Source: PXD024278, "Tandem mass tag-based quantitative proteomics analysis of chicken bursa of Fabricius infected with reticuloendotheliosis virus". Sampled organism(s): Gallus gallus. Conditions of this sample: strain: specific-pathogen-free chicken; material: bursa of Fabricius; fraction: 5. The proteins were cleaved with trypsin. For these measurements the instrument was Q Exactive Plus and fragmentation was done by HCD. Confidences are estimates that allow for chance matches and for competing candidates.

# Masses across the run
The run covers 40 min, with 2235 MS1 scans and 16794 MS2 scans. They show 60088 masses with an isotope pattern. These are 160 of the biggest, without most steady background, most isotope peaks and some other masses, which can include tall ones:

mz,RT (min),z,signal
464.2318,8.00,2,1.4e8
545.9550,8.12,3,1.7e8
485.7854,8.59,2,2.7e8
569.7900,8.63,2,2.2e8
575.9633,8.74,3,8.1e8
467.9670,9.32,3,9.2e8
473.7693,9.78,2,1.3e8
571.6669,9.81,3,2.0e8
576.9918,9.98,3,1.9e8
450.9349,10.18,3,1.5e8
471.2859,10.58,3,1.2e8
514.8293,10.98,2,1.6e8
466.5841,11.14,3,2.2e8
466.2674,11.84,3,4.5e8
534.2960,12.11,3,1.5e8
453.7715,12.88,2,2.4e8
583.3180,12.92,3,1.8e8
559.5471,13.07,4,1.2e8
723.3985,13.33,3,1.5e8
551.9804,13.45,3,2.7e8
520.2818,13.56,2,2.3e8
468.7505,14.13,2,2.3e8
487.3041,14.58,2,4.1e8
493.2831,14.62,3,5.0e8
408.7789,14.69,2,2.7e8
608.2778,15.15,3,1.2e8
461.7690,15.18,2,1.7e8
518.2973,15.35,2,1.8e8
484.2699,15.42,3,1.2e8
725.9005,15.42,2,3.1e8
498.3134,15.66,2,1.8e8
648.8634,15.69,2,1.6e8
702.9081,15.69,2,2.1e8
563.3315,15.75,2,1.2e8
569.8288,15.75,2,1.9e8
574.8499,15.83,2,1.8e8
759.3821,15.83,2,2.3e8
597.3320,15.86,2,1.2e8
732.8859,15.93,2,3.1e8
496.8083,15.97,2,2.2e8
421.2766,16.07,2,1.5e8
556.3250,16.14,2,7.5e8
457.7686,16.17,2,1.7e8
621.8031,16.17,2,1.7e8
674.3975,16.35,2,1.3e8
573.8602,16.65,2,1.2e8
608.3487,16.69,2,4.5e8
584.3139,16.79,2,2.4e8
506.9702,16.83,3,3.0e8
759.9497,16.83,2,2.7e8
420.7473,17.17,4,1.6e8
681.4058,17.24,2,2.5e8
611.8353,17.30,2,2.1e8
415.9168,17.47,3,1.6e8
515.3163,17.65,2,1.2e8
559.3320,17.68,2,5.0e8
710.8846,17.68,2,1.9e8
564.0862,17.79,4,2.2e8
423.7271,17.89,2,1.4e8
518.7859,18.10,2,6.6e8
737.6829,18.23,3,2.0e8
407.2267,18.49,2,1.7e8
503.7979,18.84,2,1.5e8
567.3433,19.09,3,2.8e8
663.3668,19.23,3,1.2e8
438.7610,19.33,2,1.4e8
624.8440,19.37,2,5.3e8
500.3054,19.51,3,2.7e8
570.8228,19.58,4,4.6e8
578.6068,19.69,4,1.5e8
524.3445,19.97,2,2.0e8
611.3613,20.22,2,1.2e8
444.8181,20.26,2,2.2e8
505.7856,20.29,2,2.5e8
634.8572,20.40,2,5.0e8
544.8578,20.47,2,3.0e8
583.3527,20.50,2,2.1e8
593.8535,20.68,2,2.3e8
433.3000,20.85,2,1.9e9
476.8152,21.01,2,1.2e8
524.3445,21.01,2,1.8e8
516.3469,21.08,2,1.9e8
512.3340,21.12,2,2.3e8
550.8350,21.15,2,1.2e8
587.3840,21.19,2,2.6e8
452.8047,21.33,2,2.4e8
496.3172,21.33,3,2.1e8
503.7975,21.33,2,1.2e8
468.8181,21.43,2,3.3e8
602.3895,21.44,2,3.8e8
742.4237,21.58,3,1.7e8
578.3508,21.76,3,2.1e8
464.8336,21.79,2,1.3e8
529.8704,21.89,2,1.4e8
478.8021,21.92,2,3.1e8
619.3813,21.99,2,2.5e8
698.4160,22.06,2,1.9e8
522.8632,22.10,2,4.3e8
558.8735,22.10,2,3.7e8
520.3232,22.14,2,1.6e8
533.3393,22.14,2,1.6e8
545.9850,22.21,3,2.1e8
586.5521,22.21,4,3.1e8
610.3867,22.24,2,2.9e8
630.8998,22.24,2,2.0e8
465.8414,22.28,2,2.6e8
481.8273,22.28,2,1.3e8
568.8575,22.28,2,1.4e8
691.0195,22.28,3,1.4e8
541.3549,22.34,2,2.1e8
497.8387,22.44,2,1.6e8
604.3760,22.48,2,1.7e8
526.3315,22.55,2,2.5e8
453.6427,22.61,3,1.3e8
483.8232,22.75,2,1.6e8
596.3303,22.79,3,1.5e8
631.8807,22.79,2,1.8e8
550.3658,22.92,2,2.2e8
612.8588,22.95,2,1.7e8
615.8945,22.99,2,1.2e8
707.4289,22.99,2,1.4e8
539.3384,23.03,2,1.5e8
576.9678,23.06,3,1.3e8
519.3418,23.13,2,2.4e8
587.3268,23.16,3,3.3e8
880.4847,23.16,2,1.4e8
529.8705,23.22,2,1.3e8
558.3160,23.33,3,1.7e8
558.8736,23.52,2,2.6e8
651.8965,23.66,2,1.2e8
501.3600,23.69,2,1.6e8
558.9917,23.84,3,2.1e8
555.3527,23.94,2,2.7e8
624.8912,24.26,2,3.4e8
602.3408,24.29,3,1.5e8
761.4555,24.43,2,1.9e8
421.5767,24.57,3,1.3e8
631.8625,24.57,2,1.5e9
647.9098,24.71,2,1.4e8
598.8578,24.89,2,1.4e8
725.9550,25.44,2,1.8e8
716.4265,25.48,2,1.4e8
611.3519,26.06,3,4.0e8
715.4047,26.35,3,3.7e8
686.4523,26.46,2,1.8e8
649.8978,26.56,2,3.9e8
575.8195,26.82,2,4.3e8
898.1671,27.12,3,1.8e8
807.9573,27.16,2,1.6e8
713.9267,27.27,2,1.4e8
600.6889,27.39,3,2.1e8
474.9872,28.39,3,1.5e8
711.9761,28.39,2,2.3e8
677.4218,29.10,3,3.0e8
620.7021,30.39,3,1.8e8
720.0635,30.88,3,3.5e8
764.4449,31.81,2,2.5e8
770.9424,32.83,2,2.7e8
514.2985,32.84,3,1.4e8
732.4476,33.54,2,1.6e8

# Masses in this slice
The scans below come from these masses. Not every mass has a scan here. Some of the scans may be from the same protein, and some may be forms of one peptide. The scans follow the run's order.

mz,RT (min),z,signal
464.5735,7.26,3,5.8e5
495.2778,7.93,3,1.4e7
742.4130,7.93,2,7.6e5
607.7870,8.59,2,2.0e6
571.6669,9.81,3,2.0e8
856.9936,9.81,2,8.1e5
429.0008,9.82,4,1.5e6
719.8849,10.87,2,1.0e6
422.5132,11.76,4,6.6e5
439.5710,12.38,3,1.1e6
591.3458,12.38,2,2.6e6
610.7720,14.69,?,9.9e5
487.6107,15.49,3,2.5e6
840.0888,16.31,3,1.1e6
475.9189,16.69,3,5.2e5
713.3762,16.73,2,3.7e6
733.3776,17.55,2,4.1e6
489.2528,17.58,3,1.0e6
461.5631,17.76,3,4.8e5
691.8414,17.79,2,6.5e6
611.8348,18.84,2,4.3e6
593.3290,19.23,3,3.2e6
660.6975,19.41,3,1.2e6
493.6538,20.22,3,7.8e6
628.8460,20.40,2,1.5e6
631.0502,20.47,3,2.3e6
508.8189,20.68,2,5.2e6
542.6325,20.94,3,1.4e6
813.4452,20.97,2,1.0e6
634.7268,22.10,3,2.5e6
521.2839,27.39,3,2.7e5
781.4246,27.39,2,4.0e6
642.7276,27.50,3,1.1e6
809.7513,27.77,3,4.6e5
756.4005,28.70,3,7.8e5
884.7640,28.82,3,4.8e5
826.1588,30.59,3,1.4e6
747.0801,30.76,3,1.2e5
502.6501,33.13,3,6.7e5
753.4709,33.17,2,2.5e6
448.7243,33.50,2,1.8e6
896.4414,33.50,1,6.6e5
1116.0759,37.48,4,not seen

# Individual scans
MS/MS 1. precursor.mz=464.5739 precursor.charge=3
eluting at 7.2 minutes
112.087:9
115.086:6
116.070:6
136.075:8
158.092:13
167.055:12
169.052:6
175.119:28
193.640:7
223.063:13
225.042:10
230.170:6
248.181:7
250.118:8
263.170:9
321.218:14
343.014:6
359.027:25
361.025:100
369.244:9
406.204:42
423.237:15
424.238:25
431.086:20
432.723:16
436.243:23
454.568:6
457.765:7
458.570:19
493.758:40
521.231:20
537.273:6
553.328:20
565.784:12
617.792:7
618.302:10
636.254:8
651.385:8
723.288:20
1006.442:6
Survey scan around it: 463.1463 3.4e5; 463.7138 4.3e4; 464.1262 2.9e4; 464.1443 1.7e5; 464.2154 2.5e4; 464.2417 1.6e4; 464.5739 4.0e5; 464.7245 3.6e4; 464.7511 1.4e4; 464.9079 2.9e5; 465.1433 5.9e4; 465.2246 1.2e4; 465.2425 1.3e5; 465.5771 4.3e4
Possible sequences:
1. [TMT6plex]-RPSVSDDSGSR: 99%
Matched peaks: y(1) (175.119), y(4) (406.204), y(5) (521.231), y(6) (636.254), y(7) (723.288), y(10) (1006.442), b(1)^2+ (193.640), b(6)^2+ (436.243), b(7)^2+ (493.758), b(8)^2+ (537.273), b(9)^2+ (565.784), y(1)-NH3 (158.092), b(3)-NH3 (553.328), prec-H2O^3+ (458.570), imm. R-NH3 (112.087), intact tag (230.170)

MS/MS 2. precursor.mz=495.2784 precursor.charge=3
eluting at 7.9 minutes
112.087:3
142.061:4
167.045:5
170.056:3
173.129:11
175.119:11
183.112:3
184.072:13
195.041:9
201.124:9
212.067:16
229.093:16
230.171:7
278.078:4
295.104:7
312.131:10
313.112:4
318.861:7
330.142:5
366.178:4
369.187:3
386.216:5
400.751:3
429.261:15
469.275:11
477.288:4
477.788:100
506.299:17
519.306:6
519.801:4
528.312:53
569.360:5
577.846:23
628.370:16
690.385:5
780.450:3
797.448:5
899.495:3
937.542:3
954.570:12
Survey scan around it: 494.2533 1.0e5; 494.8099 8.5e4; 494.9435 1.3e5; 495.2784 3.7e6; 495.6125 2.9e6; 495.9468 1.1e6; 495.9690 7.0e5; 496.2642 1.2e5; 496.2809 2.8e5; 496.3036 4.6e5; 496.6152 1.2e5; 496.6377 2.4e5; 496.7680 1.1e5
Possible sequences:
1. NNTVTPGGK[TMT6plex]PNR: 99%
Matched peaks: y(1) (175.119), y(3) (386.216), y(5)^2+ (400.751), y(6)^2+ (429.261), y(7) (954.570), y(7)^2+ (477.788), y(8)^2+ (528.312), y(9)^2+ (577.846), y(10)^2+ (628.370), b(2) (229.093), b(3) (330.142), y(3)-NH3 (369.187), y(7)-NH3 (937.542), y(7)-NH3^2+ (469.275), y(8)-H2O^2+ (519.306), y(8)-NH3^2+ (519.801), b(2)-NH3 (212.067), b(3)-H2O (312.131), b(3)-NH3 (313.112), int TV-CO (173.129), int TV-H2O (183.112), int TV (201.124), int K[TMT6plex]PN (569.360), imm. R-NH3 (112.087), intact tag (230.171)

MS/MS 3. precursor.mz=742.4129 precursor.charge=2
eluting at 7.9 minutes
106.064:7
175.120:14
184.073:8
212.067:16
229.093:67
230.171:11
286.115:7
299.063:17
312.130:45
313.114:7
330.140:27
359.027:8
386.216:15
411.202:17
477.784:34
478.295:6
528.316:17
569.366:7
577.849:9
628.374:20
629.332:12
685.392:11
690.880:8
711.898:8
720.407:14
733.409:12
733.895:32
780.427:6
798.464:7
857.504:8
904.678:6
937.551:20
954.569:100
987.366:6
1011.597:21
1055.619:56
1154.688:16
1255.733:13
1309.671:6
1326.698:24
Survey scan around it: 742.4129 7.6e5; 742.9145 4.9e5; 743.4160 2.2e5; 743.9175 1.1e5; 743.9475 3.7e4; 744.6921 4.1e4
The same neutral mass as scan 2, at another charge and at about the same time. Recurring here: that scan's b(3), y(1), y(3), y(7), y(7)^2+, y(8)^2+, y(9)^2+ and y(10)^2+.
Possible sequences:
1. NNTVTPGGK[TMT6plex]PNR: 99%
Matched peaks: y(1) (175.120), y(3) (386.216), y(7) (954.569), y(7)^2+ (477.784), y(8) (1055.619), y(8)^2+ (528.316), y(9) (1154.688), y(9)^2+ (577.849), y(10) (1255.733), y(10)^2+ (628.374), y(11)^2+ (685.392), b(2) (229.093), b(3) (330.140), y(7)-NH3 (937.551), b(2)-NH3 (212.067), b(3)-H2O (312.130), b(3)-NH3 (313.114), b(4)-H2O (411.202), prec-H2O^2+ (733.409), prec-NH3^2+ (733.895), int K[TMT6plex]PN (569.366), intact tag (230.171)

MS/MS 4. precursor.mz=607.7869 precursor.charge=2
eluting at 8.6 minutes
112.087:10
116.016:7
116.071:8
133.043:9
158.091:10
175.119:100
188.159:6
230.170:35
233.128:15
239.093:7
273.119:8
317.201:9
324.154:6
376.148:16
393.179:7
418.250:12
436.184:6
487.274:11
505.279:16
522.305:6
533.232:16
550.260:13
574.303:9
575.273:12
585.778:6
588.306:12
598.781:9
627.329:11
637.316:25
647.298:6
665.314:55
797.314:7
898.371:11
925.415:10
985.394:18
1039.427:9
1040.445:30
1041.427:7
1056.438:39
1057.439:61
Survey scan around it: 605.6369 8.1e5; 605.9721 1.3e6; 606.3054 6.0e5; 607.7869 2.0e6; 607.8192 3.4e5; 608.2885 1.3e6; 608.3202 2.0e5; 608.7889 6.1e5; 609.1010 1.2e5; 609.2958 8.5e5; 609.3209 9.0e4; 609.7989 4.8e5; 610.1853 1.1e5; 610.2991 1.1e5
Possible sequences:
1. [TMT6plex]-STSC[Carbamidomethyl]PYDR: 99%
Matched peaks: y(1) (175.119), y(4) (550.260), y(6) (797.314), y(7) (898.371), b(1) (317.201), b(2) (418.250), b(3) (505.279), b(4) (665.314), b(6) (925.415), b(7) (1040.445), y(1)-NH3 (158.091), y(2)-NH3 (273.119), y(3)-NH3 (436.184), y(4)-NH3 (533.232), b(3)-H2O (487.274), b(4)-H2O (647.298), a(4) (637.316), prec-H2O^2+ (598.781), int PYD (376.148), imm. R-NH3 (112.087), imm. C(cam) (133.043), intact tag (230.170)

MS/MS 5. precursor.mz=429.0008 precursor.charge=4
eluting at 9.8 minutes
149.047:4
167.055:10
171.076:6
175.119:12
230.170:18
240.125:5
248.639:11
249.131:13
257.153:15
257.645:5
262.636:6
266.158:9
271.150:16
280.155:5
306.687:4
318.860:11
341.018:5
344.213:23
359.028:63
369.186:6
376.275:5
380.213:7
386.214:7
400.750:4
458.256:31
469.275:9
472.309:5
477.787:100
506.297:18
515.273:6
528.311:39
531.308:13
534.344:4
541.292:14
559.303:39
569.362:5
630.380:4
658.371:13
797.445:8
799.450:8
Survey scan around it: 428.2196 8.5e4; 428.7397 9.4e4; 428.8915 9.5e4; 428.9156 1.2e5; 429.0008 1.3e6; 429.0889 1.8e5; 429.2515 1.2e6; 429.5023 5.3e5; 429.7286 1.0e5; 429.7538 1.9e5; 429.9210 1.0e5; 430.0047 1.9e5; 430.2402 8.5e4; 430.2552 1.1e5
Compared with scan 2, the neutral mass is about 229.16 Da heavier. Recurring here: scan 2's y(1), y(3), y(5)^2+, y(7)^2+ and y(8)^2+. Shifted by that mass: scan 2's b(2) to 458.256, b(3) to 559.303.
Possible sequences:
1. [TMT6plex]-NNTVTPGGK[TMT6plex]PNR: 99%
Matched peaks: y(1) (175.119), y(3) (386.214), y(5)^2+ (400.750), y(7)^2+ (477.787), y(7)^3+ (318.860), y(8)^2+ (528.311), b(1) (344.213), b(2) (458.256), b(3) (559.303), b(4) (658.371), y(2)-H2O (271.150), y(3)-NH3 (369.186), y(7)-NH3^2+ (469.275), b(3)-H2O (541.292), a(3) (531.308), a(4) (630.380), int GGK[TMT6plex] (472.309), int K[TMT6plex]PN (569.362), intact tag (230.170)

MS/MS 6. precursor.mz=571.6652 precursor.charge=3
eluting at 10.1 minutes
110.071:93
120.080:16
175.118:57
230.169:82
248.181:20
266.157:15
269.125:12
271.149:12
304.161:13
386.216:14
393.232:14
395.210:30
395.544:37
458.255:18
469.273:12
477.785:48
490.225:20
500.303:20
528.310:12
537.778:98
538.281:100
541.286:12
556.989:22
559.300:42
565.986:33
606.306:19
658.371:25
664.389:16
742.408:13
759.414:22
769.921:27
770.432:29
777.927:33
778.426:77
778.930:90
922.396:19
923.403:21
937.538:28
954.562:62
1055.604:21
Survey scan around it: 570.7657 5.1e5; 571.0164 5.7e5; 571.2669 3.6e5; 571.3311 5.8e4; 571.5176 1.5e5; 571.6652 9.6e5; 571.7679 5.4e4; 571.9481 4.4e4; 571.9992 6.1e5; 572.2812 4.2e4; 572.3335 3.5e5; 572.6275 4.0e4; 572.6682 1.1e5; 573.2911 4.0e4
The same neutral mass as scan 5, at another charge and at about the same time. The peaks in common include that scan's b(2), b(3), b(4), y(1), y(3), y(7)^2+ and y(8)^2+.
Possible sequences:
1. [TMT6plex]-NNTVTPGGK[TMT6plex]PNR: 99%
Matched peaks: y(1) (175.118), y(3) (386.216), y(7) (954.562), y(7)^2+ (477.785), y(8) (1055.604), y(8)^2+ (528.310), b(2) (458.255), b(3) (559.300), b(4) (658.371), b(5) (759.414), b(9)^2+ (664.389), y(2)-H2O (271.149), y(7)-NH3 (937.538), y(7)-NH3^2+ (469.273), b(3)-H2O (541.286), prec-NH3^3+ (565.986), intact tag (230.169)

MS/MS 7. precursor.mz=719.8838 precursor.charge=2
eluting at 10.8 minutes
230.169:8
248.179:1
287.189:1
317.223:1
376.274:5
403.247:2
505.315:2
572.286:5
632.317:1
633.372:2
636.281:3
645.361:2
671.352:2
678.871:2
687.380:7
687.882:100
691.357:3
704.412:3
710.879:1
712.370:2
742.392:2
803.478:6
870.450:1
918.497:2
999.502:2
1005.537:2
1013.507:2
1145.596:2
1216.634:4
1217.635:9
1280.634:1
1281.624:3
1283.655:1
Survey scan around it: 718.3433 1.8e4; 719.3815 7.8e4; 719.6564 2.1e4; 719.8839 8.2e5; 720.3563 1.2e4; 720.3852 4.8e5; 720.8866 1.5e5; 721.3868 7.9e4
Possible sequences:
1. [TMT6plex]-GM[Oxidation]SDVAQEK[TMT6plex]: 99%
Matched peaks: y(1) (376.274), y(2) (505.315), y(3) (633.372), y(4) (704.412), y(5) (803.478), y(6) (918.497), y(7) (1005.537), b(1) (287.189), b(4) (636.281), y(4)-NH3 (687.380), b(4)-CH4SO (572.286), b(5)-CH4SO (671.352), b(6)-CH4SO (742.392), b(7)-CH4SO (870.450), prec-CH4SO^2+ (687.882), prec-H2O^2+ (710.879), intact tag (230.169)

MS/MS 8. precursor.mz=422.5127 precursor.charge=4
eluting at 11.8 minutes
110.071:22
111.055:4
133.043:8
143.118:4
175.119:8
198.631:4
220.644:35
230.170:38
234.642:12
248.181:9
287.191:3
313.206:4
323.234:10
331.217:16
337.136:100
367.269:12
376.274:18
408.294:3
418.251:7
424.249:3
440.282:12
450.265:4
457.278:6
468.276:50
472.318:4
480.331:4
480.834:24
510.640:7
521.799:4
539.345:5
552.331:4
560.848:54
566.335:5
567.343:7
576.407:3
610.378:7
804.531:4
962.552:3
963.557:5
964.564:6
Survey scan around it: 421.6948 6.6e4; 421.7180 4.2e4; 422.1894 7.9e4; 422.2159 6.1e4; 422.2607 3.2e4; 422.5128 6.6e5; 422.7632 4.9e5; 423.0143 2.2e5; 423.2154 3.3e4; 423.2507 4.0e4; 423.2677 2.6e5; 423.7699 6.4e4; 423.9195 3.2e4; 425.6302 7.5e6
Possible sequences:
1. [TMT6plex]-THVC[Carbamidomethyl]NLK[TMT6plex]K[TMT6plex]: 99%
Matched peaks: y(1) (376.274), y(2)^2+ (367.269), y(4)^2+ (480.834), y(5)^2+ (560.848), y(6)^2+ (610.378), b(1) (331.217), b(2) (468.276), b(2)^2+ (234.642), b(3) (567.343), y(4)-NH3^2+ (472.318), y(5)-NH3^2+ (552.331), b(2)-H2O (450.265), a(2) (440.282), a(3) (539.345), prec-NH3^4+ (418.251), imm. H (110.071), imm. C(cam) (133.043), intact tag (230.170)

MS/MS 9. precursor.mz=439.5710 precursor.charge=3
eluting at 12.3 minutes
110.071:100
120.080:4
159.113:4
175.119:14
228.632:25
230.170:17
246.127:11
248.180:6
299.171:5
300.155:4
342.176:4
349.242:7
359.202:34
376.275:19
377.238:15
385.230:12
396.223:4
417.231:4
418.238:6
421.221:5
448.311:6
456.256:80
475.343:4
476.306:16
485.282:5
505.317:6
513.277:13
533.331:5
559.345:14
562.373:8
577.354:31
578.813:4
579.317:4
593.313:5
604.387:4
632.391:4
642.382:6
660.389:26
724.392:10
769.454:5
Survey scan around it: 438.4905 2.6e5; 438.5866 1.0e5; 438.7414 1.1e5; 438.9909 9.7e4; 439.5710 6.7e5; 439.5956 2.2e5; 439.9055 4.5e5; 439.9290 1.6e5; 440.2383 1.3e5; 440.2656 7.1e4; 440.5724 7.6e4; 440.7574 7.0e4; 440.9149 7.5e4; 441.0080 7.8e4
Possible sequences: unassigned

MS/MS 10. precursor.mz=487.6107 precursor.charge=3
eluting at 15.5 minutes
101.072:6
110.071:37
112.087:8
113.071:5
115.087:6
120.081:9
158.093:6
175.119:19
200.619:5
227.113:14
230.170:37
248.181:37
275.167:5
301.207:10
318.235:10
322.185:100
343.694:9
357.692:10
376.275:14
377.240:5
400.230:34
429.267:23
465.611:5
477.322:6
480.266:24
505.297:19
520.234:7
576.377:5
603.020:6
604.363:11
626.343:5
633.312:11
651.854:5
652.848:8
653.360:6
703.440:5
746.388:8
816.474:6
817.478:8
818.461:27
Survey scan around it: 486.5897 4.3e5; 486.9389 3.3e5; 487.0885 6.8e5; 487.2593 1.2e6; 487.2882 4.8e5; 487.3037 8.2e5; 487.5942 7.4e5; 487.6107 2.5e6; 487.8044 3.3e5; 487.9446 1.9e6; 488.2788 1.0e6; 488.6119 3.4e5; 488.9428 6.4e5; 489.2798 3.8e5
Possible sequences:
1. [TMT6plex]-FQVVDSRPAGR: 99%
Matched peaks: y(1) (175.119), y(4) (400.230), y(4)^2+ (200.619), y(6)^2+ (322.185), b(1) (377.240), b(2) (505.297), b(3) (604.363), b(4) (703.440), b(5) (818.461), y(1)-NH3 (158.093), y(6)-NH3 (626.343), a(3) (576.377), imm. Q (101.072), imm. R-NH3 (112.087), imm. F (120.081), intact tag (230.170)

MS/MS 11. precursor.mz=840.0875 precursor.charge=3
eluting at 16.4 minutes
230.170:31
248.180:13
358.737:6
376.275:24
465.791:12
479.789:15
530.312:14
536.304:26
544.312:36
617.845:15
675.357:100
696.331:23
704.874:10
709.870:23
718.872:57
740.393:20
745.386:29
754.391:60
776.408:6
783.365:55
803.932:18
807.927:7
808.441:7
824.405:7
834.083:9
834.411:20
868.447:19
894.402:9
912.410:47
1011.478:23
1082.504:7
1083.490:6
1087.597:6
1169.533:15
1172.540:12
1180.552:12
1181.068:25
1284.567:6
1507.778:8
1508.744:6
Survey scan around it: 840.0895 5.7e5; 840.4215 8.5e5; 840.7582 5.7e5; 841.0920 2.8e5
Possible sequences:
1. [TMT6plex]-K[TMT6plex]EGGQEFDSAVESC[Carbamidomethyl]C[Carbamidomethyl]K[TMT6plex]: 99%
Matched peaks: y(1) (376.275), y(2) (536.304), y(3) (696.331), y(4) (783.365), y(5) (912.410), y(6) (1011.478), y(7) (1082.504), y(8) (1169.533), y(9) (1284.567), b(2)^2+ (358.737), b(5)^2+ (479.789), b(6)^2+ (544.312), b(7)^2+ (617.845), b(8)^2+ (675.357), b(9)^2+ (718.872), b(10) (1507.778), b(10)^2+ (754.391), b(11)^2+ (803.932), b(12)^2+ (868.447), y(5)-H2O (894.402), b(9)-H2O^2+ (709.870), b(10)-H2O^2+ (745.386), prec-H2O^3+ (834.083), prec-NH3^3+ (834.411), intact tag (230.170)

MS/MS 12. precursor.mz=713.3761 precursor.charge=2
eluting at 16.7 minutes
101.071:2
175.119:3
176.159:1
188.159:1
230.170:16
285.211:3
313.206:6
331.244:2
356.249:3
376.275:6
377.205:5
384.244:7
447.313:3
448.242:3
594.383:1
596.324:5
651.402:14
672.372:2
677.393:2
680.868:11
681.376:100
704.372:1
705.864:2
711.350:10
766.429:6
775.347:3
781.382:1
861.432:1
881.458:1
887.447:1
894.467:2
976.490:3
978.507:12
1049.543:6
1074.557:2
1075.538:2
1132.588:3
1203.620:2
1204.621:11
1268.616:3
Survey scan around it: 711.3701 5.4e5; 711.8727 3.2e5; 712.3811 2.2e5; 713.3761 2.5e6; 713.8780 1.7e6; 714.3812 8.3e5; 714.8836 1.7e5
Possible sequences:
1. [TMT6plex]-M[Oxidation]APDDGFAK[TMT6plex]: 99%
Matched peaks: y(1) (376.275), y(2) (447.313), y(3) (594.383), y(4) (651.402), y(5) (766.429), y(6) (881.458), y(7) (978.507), y(8) (1049.543), b(1) (377.205), b(2) (448.242), b(5) (775.347), b(2)-CH4SO (384.244), b(4)-CH4SO (596.324), b(5)-CH4SO (711.350), prec-CH4SO^2+ (681.376), prec-H2O^2+ (704.372), intact tag (230.170)

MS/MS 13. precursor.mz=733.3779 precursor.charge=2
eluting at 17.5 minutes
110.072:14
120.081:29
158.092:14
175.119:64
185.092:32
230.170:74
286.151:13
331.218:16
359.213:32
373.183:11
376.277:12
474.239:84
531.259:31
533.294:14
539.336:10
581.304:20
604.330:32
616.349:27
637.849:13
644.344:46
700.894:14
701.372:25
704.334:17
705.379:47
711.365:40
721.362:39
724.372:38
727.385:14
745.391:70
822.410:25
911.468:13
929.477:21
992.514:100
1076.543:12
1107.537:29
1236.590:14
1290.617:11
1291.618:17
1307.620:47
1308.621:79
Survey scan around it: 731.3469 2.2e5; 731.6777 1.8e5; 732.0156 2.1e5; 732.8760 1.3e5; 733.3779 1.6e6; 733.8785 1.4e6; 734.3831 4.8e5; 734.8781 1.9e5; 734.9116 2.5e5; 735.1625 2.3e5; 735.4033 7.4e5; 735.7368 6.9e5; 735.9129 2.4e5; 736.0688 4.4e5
Possible sequences:
1. [TMT6plex]-EDGITPSFSQR: 99%
Matched peaks: y(1) (175.119), y(6) (721.362), y(7) (822.410), y(9) (992.514), y(10) (1107.537), b(1) (359.213), b(2) (474.239), b(3) (531.259), b(4) (644.344), b(5) (745.391), b(7) (929.477), b(8) (1076.543), y(1)-NH3 (158.092), y(2)-NH3 (286.151), y(3)-NH3 (373.183), y(6)-NH3 (704.334), b(5)-H2O (727.385), b(7)-H2O (911.468), a(1) (331.218), a(4) (616.349), prec-H2O^2+ (724.372), int PS (185.092), imm. F (120.081), intact tag (230.170)

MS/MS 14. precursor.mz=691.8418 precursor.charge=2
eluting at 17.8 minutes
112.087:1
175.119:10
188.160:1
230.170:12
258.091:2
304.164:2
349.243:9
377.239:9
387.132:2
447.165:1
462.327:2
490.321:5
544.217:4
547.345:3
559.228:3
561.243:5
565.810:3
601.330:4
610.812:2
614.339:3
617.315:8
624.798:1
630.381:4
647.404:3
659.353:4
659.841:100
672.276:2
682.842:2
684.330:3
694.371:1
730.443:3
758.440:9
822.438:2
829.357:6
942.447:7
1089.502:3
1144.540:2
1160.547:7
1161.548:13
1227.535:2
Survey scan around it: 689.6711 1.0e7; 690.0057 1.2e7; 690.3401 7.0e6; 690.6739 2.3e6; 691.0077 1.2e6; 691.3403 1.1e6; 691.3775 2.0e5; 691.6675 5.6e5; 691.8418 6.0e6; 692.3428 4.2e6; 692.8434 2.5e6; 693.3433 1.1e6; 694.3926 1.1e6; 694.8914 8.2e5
Possible sequences:
1. [TMT6plex]-FLGM[Oxidation]QPC[Carbamidomethyl]ER: 99%
Matched peaks: y(1) (175.119), y(2) (304.164), y(4) (561.243), b(1) (377.239), b(2) (490.321), b(3) (547.345), b(4) (694.371), b(5) (822.438), y(3)-NH3 (447.165), y(4)-NH3 (544.217), y(5)-NH3 (672.276), y(7)-CH4SO (829.357), y(8)-CH4SO (942.447), b(4)-CH4SO (630.381), b(5)-CH4SO (758.440), a(1) (349.243), a(2) (462.327), prec-CH4SO^2+ (659.841), prec-H2O^2+ (682.842), int PC[Carbamidomethyl]E (387.132), imm. R-NH3 (112.087), intact tag (230.170)

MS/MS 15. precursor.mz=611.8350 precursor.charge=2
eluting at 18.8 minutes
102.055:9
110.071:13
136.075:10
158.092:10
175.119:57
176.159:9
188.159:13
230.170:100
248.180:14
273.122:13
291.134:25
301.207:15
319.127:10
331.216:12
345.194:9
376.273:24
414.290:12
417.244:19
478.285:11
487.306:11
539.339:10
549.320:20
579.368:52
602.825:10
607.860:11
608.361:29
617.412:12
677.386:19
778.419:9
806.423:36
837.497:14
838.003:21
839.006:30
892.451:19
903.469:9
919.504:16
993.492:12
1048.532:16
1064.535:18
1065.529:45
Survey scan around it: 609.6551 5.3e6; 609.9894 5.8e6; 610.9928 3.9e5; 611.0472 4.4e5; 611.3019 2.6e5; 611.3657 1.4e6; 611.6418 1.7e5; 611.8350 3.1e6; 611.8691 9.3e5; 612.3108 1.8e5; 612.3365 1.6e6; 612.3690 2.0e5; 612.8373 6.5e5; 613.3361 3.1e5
Possible sequences:
1. [TMT6plex]-TFAQELER: 99%
Matched peaks: y(1) (175.119), y(3) (417.244), y(7) (892.451), b(1) (331.216), b(2) (478.285), b(3) (549.320), b(4) (677.386), b(5) (806.423), b(6) (919.504), y(1)-NH3 (158.092), prec-H2O^2+ (602.825), imm. E (102.055), intact tag (230.170)

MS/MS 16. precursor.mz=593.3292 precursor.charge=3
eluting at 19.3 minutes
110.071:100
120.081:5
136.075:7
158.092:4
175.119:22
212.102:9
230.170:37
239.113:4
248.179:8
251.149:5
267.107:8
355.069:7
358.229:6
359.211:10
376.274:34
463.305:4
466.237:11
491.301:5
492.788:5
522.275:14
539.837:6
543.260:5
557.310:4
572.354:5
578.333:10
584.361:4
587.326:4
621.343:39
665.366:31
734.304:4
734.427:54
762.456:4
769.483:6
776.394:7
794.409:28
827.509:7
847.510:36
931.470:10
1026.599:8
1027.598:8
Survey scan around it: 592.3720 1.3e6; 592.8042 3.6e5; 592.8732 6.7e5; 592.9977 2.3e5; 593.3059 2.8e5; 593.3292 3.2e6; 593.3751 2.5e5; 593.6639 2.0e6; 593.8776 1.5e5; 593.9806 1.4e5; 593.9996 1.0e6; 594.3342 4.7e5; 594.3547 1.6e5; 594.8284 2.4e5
Possible sequences:
1. [TMT6plex]-EYVLLHESSDK[TMT6plex]: 99%
Matched peaks: y(1) (376.274), y(2) (491.301), y(3) (578.333), y(4) (665.366), y(5) (794.409), y(6) (931.470), y(6)^2+ (466.237), b(1) (359.211), b(2) (522.275), b(3) (621.343), b(4) (734.427), b(5) (847.510), b(6)^2+ (492.788), b(7)^2+ (557.310), y(5)-H2O (776.394), prec-H2O^3+ (587.326), int HE-CO (239.113), int LH (251.149), int HE (267.107), int VLLH (463.305), imm. H (110.071), imm. Y (136.075), intact tag (230.170)

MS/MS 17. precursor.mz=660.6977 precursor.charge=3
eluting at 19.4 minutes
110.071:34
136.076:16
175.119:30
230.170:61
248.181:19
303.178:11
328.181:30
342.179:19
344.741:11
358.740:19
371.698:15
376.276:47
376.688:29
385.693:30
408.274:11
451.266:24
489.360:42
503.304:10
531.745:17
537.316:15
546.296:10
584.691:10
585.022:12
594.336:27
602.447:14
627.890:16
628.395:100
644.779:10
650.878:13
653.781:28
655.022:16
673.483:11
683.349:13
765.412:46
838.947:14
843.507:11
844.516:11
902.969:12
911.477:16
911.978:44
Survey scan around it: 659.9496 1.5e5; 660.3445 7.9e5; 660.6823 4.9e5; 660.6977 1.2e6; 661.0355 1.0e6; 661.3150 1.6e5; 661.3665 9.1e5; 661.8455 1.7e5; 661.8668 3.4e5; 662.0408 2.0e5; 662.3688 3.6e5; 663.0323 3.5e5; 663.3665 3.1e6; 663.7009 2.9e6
Possible sequences:
1. [TMT6plex]-K[TMT6plex]EVEENLNDIYR: 99%
Matched peaks: y(1) (175.119), y(3) (451.266), b(2)^2+ (358.740), b(3)^2+ (408.274), b(5)^2+ (537.316), b(6)^2+ (594.336), b(7)^2+ (650.878), b(9)^2+ (765.412), prec-NH3^3+ (655.022), int NLN (342.179), imm. Y (136.076), intact tag (230.170)

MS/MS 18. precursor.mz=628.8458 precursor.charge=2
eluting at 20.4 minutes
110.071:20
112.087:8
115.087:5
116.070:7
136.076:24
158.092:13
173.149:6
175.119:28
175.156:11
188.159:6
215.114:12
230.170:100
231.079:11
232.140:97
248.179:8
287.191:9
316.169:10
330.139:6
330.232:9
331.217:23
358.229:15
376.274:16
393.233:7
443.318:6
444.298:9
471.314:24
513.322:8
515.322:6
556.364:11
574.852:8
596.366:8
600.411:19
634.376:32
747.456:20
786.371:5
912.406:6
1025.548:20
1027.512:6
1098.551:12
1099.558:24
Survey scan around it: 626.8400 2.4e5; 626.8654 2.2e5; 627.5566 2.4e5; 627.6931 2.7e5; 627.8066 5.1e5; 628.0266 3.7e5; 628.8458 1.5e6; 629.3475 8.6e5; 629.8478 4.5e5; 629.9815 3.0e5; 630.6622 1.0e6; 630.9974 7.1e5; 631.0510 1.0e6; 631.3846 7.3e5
Possible sequences:
1. [TMT6plex]-GAIYIYN[Deamidated]GR: 99%
Matched peaks: y(1) (175.119), y(2) (232.140), y(6) (786.371), b(1) (287.191), b(2) (358.229), b(3) (471.314), b(4) (634.376), b(5) (747.456), b(7) (1025.548), y(1)-NH3 (158.092), y(2)-NH3 (215.114), y(3)-NH3 (330.139), a(2) (330.232), a(3) (443.318), imm. R-NH3 (112.087), imm. Y (136.076), intact tag (230.170)

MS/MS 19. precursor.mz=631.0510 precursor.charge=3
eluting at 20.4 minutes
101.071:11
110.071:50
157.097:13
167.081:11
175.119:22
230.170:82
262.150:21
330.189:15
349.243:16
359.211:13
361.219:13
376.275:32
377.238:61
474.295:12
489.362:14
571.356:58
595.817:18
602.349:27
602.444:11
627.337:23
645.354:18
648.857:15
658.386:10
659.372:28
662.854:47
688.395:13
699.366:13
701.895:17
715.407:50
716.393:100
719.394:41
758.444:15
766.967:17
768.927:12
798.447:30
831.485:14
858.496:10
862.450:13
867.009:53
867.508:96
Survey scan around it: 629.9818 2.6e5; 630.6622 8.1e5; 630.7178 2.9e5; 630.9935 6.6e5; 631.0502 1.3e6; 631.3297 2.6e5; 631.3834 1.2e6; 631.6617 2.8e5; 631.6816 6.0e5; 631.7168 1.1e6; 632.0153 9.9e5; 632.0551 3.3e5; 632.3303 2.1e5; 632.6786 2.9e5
Possible sequences:
1. [TMT6plex]-ESEEK[TMT6plex]EVLLK[TMT6plex]: 90%
Matched peaks: y(1) (376.275), y(2) (489.362), y(3) (602.444), y(9)^2+ (766.967), b(1) (359.211), b(6)^2+ (595.817), b(7)^2+ (645.354), b(8)^2+ (701.895), b(9)^2+ (758.444), intact tag (230.170)

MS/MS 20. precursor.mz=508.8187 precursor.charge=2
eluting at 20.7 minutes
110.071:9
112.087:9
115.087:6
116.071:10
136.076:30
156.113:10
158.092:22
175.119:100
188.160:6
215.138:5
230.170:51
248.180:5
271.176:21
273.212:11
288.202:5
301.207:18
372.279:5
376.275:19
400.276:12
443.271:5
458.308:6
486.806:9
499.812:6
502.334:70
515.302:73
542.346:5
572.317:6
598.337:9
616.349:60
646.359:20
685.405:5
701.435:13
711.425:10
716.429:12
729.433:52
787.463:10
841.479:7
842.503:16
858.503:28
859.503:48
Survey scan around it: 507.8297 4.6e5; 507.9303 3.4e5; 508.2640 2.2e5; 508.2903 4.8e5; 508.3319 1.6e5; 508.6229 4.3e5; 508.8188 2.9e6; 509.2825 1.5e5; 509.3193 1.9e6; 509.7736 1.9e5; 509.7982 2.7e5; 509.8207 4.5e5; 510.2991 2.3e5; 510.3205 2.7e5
Possible sequences:
1. [TMT6plex]-AVDTLLR: 99%
Matched peaks: y(1) (175.119), y(2) (288.202), y(4) (502.334), y(6) (716.429), b(1) (301.207), b(2) (400.276), b(3) (515.302), b(4) (616.349), b(5) (729.433), y(1)-NH3 (158.092), y(2)-NH3 (271.176), b(4)-H2O (598.337), b(5)-H2O (711.425), a(1) (273.212), a(2) (372.279), a(5) (701.435), prec-H2O^2+ (499.812), int TL (215.138), imm. R-NH3 (112.087), intact tag (230.170)

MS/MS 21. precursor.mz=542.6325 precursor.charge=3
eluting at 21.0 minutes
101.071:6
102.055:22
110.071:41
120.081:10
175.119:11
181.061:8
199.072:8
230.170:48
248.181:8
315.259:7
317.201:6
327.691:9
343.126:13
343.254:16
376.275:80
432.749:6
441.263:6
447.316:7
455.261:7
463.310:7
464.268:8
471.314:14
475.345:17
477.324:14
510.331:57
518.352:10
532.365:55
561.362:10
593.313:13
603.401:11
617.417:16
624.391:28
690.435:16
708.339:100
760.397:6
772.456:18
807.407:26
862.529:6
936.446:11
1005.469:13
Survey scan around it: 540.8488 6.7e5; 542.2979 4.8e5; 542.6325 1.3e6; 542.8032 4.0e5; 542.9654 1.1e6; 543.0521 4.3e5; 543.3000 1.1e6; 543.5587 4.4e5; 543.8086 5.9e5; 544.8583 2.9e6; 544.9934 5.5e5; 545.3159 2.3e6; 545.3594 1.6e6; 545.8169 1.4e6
Possible sequences:
1. [TMT6plex]-SFEDVESAGVK[TMT6plex]: 99%
Matched peaks: y(1) (376.275), y(2) (475.345), y(3) (532.365), y(4) (603.401), y(5) (690.435), b(1) (317.201), b(2) (464.268), b(3) (593.313), b(4) (708.339), b(5) (807.407), b(6) (936.446), b(7)-H2O (1005.469), imm. E (102.055), imm. F (120.081), intact tag (230.170)

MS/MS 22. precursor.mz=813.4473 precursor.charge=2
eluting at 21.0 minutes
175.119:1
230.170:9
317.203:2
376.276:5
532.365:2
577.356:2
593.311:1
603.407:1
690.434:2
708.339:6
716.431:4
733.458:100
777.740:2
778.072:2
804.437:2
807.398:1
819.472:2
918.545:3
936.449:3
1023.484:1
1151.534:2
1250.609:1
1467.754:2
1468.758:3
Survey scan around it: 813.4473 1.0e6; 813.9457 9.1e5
The same neutral mass as scan 21, at another charge and at about the same time. Recurring here: that scan's b(1), b(3), b(4), b(6), y(1), y(3), y(4) and y(5).
Possible sequences:
1. [TMT6plex]-SFEDVESAGVK[TMT6plex]: 90%
Matched peaks: y(1) (376.276), y(3) (532.365), y(4) (603.407), y(5) (690.434), y(6) (819.472), y(7) (918.545), b(1) (317.203), b(3) (593.311), b(4) (708.339), b(6) (936.449), b(7) (1023.484), b(9) (1151.534), b(10) (1250.609), prec-H2O^2+ (804.437), intact tag (230.170)

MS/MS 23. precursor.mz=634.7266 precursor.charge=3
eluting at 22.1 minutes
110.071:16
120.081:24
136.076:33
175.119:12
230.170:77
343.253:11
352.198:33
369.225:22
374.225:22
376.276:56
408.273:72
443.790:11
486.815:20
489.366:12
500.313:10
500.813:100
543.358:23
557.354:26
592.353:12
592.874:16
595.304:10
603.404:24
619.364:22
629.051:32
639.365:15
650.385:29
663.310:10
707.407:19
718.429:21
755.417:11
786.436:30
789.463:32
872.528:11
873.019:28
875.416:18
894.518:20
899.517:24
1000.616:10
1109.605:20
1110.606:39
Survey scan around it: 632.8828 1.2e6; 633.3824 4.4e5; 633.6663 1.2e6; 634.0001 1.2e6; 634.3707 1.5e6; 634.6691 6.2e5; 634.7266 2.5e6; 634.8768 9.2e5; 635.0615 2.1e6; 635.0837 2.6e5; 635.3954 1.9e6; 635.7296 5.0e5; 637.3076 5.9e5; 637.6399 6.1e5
Possible sequences:
1. [TMT6plex]-K[TMT6plex]LDANIADNIK[TMT6plex]: 99%
Matched peaks: y(1) (376.276), y(3) (603.404), y(4) (718.429), y(5) (789.463), b(3)^2+ (408.273), b(4)^2+ (443.790), b(5) (1000.616), b(5)^2+ (500.813), b(6)^2+ (557.354), b(7)^2+ (592.874), b(8)^2+ (650.385), b(9)^2+ (707.407), prec-NH3^3+ (629.051), intact tag (230.170)

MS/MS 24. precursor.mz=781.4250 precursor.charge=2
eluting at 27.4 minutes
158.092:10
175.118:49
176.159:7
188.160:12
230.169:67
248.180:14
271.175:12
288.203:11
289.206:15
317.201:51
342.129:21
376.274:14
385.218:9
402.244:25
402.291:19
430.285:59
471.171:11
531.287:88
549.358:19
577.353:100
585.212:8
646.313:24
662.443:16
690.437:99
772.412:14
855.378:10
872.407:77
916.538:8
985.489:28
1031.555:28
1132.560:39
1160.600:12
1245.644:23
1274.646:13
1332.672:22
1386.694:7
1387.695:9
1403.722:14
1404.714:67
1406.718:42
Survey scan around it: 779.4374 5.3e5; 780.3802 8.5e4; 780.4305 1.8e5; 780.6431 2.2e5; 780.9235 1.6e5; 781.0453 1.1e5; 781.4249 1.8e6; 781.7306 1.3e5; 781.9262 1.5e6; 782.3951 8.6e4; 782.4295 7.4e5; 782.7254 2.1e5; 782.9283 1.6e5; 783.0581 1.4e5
Possible sequences:
1. [TMT6plex]-SLFLPEDENLR: 99%
Matched peaks: y(1) (175.118), y(2) (288.203), y(3) (402.244), y(4) (531.287), y(5) (646.313), y(7) (872.407), y(8) (985.489), y(9) (1132.560), y(10) (1245.644), b(1) (317.201), b(2) (430.285), b(3) (577.353), b(4) (690.437), b(6) (916.538), b(7) (1031.555), b(8) (1160.600), b(9) (1274.646), y(1)-NH3 (158.092), y(2)-NH3 (271.175), y(3)-NH3 (385.218), y(7)-NH3 (855.378), a(1) (289.206), a(2) (402.291), a(3) (549.358), a(4) (662.443), prec-H2O^2+ (772.412), int PED (342.129), int PEDE (471.171), int PEDEN (585.212), intact tag (230.169)

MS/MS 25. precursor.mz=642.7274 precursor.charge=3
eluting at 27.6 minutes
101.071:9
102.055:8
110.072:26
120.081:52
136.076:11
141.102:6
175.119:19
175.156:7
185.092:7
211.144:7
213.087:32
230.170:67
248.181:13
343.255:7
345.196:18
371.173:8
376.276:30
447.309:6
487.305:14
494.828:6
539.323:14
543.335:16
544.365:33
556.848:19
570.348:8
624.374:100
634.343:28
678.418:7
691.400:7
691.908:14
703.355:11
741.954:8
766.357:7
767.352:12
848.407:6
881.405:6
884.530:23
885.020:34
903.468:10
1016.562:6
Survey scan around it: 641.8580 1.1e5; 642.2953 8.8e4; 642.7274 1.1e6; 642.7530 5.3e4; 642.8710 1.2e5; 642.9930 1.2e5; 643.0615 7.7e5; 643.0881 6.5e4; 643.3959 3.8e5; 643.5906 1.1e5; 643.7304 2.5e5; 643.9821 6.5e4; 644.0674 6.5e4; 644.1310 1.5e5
Possible sequences:
1. [TMT6plex]-DVVTFFSK[TMT6plex]PAK[TMT6plex]: 99%
Matched peaks: y(1) (376.276), y(2) (447.309), y(3) (544.365), y(5)^2+ (494.828), y(9)^2+ (741.954), b(1) (345.196), b(3) (543.335), b(8)^2+ (691.908), imm. F (120.081), intact tag (230.170)

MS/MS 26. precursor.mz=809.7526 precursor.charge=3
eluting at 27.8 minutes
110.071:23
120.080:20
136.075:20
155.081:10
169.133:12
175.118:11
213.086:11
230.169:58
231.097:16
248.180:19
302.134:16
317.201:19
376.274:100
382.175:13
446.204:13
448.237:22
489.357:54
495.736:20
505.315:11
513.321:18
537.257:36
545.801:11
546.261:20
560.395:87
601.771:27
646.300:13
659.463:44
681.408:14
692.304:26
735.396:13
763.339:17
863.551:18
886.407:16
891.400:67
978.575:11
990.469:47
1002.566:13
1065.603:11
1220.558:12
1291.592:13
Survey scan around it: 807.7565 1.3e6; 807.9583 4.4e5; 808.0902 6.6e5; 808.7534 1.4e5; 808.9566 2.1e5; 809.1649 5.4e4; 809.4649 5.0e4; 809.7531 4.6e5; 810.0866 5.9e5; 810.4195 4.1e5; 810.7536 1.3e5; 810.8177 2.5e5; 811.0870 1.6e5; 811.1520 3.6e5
Possible sequences:
1. [TMT6plex]-W[Dioxidation]EDAQVTEAASDGFVAIK[TMT6plex]: 90%
Matched peaks: y(1) (376.274), y(2) (489.357), y(3) (560.395), y(4) (659.463), y(6) (863.551), y(7) (978.575), y(8) (1065.603), b(1) (448.237), b(3) (692.304), b(4) (763.339), b(5) (891.400), b(6) (990.469), b(8) (1220.558), b(9) (1291.592), int TE-H2O (213.086), int TE (231.097), int TEA (302.134), imm. F (120.080), intact tag (230.169)

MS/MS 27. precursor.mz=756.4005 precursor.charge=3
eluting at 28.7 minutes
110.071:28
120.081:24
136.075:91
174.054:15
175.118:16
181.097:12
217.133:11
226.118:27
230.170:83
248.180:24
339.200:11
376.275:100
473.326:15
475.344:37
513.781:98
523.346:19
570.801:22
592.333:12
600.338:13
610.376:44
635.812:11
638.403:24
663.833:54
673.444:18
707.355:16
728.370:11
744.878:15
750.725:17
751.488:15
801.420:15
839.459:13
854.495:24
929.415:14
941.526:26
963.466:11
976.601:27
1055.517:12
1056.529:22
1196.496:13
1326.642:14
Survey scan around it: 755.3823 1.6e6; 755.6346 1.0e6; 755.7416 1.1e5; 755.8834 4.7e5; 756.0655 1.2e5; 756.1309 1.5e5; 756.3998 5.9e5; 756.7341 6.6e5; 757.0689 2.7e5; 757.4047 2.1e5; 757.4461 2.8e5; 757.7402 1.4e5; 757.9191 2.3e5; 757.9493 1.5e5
Possible sequences:
1. [TMT6plex]-LREPWN[Deamidated]NADSPFSFK[TMT6plex]: 90%
Matched peaks: y(1) (376.275), y(2) (523.346), y(3) (610.376), y(5) (854.495), y(6) (941.526), b(6)^2+ (513.781), b(7)^2+ (570.801), b(9)^2+ (663.833), b(10)^2+ (707.355), prec-NH3^3+ (750.725), imm. F (120.081), intact tag (230.170)

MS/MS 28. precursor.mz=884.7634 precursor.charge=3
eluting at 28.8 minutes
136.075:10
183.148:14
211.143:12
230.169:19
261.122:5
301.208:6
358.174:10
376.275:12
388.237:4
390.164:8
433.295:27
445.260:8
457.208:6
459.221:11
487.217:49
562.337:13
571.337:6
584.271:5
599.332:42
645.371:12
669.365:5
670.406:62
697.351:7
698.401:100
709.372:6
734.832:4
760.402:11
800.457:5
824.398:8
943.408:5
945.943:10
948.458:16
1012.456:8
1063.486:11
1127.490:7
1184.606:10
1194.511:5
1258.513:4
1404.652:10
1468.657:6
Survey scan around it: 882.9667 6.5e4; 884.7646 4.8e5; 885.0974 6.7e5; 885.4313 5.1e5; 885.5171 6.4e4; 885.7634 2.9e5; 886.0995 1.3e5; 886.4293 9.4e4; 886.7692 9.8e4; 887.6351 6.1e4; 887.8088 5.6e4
Possible sequences:
1. [TMT6plex]-ASGPGVPPYEPLMDGMDM[Oxidation]EGK[TMT6plex]: 99%
Matched peaks: y(1) (376.275), y(2) (433.295), y(3) (562.337), y(4) (709.372), y(5) (824.398), y(7) (1012.456), y(8) (1127.490), y(9) (1258.513), y(11) (1468.657), y(11)^2+ (734.832), b(1) (301.208), b(2) (388.237), b(3) (445.260), b(5) (599.332), b(6) (698.401), b(10) (1184.606), y(4)-CH4SO (645.371), y(5)-CH4SO (760.402), y(7)-CH4SO (948.458), y(8)-CH4SO (1063.486), a(5) (571.337), a(6) (670.406), int PL-CO (183.148), int PL (211.143), int PY (261.122), int PPY (358.174), int PYE (390.164), int PLMD (457.208), int PPYE (487.217), int PPYEP (584.271), int PPYEPL (697.351), imm. Y (136.075), intact tag (230.169)

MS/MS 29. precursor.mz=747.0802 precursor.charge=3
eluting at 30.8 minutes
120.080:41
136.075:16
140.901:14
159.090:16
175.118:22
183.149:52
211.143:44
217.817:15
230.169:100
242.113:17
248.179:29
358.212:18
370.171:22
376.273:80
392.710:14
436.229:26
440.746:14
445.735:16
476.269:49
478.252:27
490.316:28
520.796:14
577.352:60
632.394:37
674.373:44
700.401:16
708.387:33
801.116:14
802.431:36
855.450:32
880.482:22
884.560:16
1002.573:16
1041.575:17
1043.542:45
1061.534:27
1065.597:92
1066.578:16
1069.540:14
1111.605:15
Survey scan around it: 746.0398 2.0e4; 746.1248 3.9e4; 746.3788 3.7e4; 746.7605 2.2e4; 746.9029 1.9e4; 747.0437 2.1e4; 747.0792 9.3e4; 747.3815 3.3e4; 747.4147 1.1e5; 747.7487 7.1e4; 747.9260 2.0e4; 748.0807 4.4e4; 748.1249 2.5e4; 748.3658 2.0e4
Possible sequences:
1. [TMT6plex]-M[Oxidation]TPVQSATIPLFMSNK[TMT6plex]: 99%
Matched peaks: y(1) (376.273), y(2) (490.316), y(3) (577.352), y(4) (708.387), y(5) (855.450), y(7) (1065.597), b(2) (478.252), b(4) (674.373), b(5) (802.431), b(8) (1061.534), y(6)-NH3^2+ (476.269), b(8)-H2O (1043.542), int IP-CO (183.149), int IP (211.143), int PLF (358.212), imm. F (120.080), intact tag (230.169)

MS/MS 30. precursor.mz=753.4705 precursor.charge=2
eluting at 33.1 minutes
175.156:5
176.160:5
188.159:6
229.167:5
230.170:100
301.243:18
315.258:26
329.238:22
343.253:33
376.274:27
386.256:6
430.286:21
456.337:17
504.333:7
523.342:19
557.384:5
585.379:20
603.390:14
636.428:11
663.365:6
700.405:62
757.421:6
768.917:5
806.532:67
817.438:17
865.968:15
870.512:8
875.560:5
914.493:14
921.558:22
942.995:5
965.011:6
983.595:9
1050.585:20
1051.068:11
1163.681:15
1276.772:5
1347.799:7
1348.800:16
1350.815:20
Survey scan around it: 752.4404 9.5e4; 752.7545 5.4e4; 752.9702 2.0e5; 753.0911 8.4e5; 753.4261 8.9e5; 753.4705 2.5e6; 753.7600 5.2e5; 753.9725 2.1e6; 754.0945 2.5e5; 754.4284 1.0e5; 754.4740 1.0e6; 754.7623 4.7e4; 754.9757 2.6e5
Possible sequences:
1. [TMT6plex]-ILEN[Deamidated]GLLFK[TMT6plex]: 99%
Matched peaks: y(1) (376.274), y(2) (523.342), y(3) (636.428), y(5) (806.532), y(6) (921.558), y(8) (1163.681), b(1) (343.253), b(2) (456.337), b(3) (585.379), b(4) (700.405), b(5) (757.421), b(6) (870.512), b(7) (983.595), a(1) (315.258), a(3) (557.384), intact tag (230.170)

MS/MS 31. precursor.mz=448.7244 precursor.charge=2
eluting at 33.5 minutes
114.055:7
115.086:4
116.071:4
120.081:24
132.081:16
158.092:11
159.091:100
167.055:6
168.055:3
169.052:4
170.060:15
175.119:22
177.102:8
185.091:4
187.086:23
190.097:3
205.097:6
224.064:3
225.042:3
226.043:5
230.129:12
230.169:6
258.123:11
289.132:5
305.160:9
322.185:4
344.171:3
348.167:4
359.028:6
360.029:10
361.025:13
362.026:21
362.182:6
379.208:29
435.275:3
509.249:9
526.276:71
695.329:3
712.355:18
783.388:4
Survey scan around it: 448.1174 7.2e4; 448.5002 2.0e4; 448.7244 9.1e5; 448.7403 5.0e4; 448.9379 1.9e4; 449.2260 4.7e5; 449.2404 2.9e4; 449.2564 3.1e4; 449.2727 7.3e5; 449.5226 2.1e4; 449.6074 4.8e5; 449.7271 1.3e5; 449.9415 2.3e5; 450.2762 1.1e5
Possible sequences:
1. [Acetyl]-AAWFGFR: 99%
Matched peaks: y(1) (175.119), y(2) (322.185), y(3) (379.208), y(4) (526.276), y(5) (712.355), y(6) (783.388), b(1) (114.055), b(2) (185.091), y(1)-NH3 (158.092), y(2)-NH3 (305.160), y(3)-NH3 (362.182), y(4)-NH3 (509.249), y(5)-NH3 (695.329), y(5)-NH3^2+ (348.167), int FG-CO (177.102), int FG (205.097), int AW-CO (230.129), int AW (258.123), imm. F (120.081), imm. W (159.091)

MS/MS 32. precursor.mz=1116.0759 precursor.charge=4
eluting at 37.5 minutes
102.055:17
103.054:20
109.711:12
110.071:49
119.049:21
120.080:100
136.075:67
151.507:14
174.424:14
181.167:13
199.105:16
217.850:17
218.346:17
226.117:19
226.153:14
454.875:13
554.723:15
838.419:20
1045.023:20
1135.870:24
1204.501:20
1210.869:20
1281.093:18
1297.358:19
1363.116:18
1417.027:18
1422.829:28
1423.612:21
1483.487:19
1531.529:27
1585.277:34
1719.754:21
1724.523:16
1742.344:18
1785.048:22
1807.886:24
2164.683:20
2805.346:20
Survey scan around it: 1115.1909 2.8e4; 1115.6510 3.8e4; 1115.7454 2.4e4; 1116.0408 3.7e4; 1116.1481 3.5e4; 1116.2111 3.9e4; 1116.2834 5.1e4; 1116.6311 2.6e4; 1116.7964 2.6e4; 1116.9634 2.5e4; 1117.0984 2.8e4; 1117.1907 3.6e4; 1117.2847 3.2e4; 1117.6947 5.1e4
Possible sequences: no reliable match

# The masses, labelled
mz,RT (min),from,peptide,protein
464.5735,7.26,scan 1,[TMT6plex]-RPSVSDDSGSR,ITGB4
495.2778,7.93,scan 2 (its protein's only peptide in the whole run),NNTVTPGGK[TMT6plex]PNR,RPL35A (rests on one peptide)
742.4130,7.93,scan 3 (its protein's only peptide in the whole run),NNTVTPGGK[TMT6plex]PNR,RPL35A (rests on one peptide)
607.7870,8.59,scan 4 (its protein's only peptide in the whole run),[TMT6plex]-STSC[Carbamidomethyl]PYDR,DNASE1L3 (rests on one peptide)
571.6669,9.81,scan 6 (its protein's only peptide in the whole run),[TMT6plex]-NNTVTPGGK[TMT6plex]PNR,RPL35A (rests on one peptide)
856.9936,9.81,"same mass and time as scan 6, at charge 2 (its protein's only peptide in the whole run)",[TMT6plex]-NNTVTPGGK[TMT6plex]PNR,RPL35A (rests on one peptide)
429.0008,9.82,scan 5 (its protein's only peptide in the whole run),[TMT6plex]-NNTVTPGGK[TMT6plex]PNR,RPL35A (rests on one peptide)
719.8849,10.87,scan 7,[TMT6plex]-GM[Oxidation]SDVAQEK[TMT6plex],Protein flightless-1 homolog (Q5ZLR0)
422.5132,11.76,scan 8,[TMT6plex]-THVC[Carbamidomethyl]NLK[TMT6plex]K[TMT6plex],Muskelin (Q5ZI84)
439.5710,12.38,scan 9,unassigned,-
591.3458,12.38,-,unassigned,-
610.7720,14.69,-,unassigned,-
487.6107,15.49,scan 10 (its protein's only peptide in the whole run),[TMT6plex]-FQVVDSRPAGR,TST (rests on one peptide)
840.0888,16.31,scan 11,[TMT6plex]-K[TMT6plex]EGGQEFDSAVESC[Carbamidomethyl]C[Carbamidomethyl]K[TMT6plex],AATF
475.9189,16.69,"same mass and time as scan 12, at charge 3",[TMT6plex]-M[Oxidation]APDDGFAK[TMT6plex],ASPH
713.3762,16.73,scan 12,[TMT6plex]-M[Oxidation]APDDGFAK[TMT6plex],ASPH
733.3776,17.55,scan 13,[TMT6plex]-EDGITPSFSQR,ITGA4
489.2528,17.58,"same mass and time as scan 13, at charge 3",[TMT6plex]-EDGITPSFSQR,ITGA4
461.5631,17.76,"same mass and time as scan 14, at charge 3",[TMT6plex]-FLGM[Oxidation]QPC[Carbamidomethyl]ER,Coatomer subunit gamma (Q5F402)
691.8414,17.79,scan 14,[TMT6plex]-FLGM[Oxidation]QPC[Carbamidomethyl]ER,Coatomer subunit gamma (Q5F402)
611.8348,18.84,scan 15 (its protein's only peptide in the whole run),[TMT6plex]-TFAQELER,Myosin motor domain-containing protein (A0A8V1AK17) (rests on one peptide)
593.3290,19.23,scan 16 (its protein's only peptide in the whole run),[TMT6plex]-EYVLLHESSDK[TMT6plex],SNIP1 (rests on one peptide)
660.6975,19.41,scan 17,[TMT6plex]-K[TMT6plex]EVEENLNDIYR,ITGB4
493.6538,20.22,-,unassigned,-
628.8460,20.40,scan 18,[TMT6plex]-GAIYIYN[Deamidated]GR,ITGA4
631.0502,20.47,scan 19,[TMT6plex]-ESEEK[TMT6plex]EVLLK[TMT6plex],PPP4R3A
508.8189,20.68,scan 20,[TMT6plex]-AVDTLLR,AATF
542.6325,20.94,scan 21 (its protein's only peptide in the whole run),[TMT6plex]-SFEDVESAGVK[TMT6plex],ANKRD10 (rests on one peptide)
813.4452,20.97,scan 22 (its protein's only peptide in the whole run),[TMT6plex]-SFEDVESAGVK[TMT6plex],ANKRD10 (rests on one peptide)
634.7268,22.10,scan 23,[TMT6plex]-K[TMT6plex]LDANIADNIK[TMT6plex],OGFR
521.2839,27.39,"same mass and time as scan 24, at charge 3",[TMT6plex]-SLFLPEDENLR,ASPH
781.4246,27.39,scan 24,[TMT6plex]-SLFLPEDENLR,ASPH
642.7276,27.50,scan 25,[TMT6plex]-DVVTFFSK[TMT6plex]PAK[TMT6plex],ITGA4
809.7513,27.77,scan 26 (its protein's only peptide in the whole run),[TMT6plex]-W[Dioxidation]EDAQVTEAASDGFVAIK[TMT6plex],UBXN4 (rests on one peptide)
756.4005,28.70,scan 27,[TMT6plex]-LREPWN[Deamidated]NADSPFSFK[TMT6plex],ITGB4
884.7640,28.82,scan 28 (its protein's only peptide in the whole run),[TMT6plex]-ASGPGVPPYEPLMDGMDM[Oxidation]EGK[TMT6plex],Interferon-inducible transmembrane protein 3 (A0A1S7BHL7) (rests on one peptide)
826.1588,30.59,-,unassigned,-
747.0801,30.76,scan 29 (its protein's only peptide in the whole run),[TMT6plex]-M[Oxidation]TPVQSATIPLFMSNK[TMT6plex],DDX55 (rests on one peptide)
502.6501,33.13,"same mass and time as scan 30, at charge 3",[TMT6plex]-ILEN[Deamidated]GLLFK[TMT6plex],GPD1L
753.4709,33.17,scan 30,[TMT6plex]-ILEN[Deamidated]GLLFK[TMT6plex],GPD1L
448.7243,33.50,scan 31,[Acetyl]-AAWFGFR,OGFR
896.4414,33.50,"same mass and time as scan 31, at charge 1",[Acetyl]-AAWFGFR,OGFR
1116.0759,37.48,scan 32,unassigned,-

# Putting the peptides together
- Scans 1, 17 and 27: 3 peptides of Integrin beta (ITGB4, A0A8V1AKU8). These scans cover residues 196-210, 853-864 and 1371-1381 of its 1803 residues.
- Scans 11 and 20: 2 peptides of Protein AATF (AATF, Q5ZIM6). These scans cover residues 262-284 of its 574 residues.
- Scans 12 and 24: 2 peptides of Aspartate beta-hydroxylase (ASPH, A0A8V0XMH1). These scans cover residues 492-500 and 619-629 of its 767 residues.
- Scans 13, 18 and 25: 3 peptides of Integrin subunit alpha 4 (ITGA4, A0A1D5PKL9). These scans cover residues 390-409 and 865-875 of its 1021 residues.
- Scans 23 and 31: 2 peptides of Opioid growth factor receptor (OGFR, A0A8V0ZHG9). These scans cover residues 2-8 and 433-443 of its 617 residues.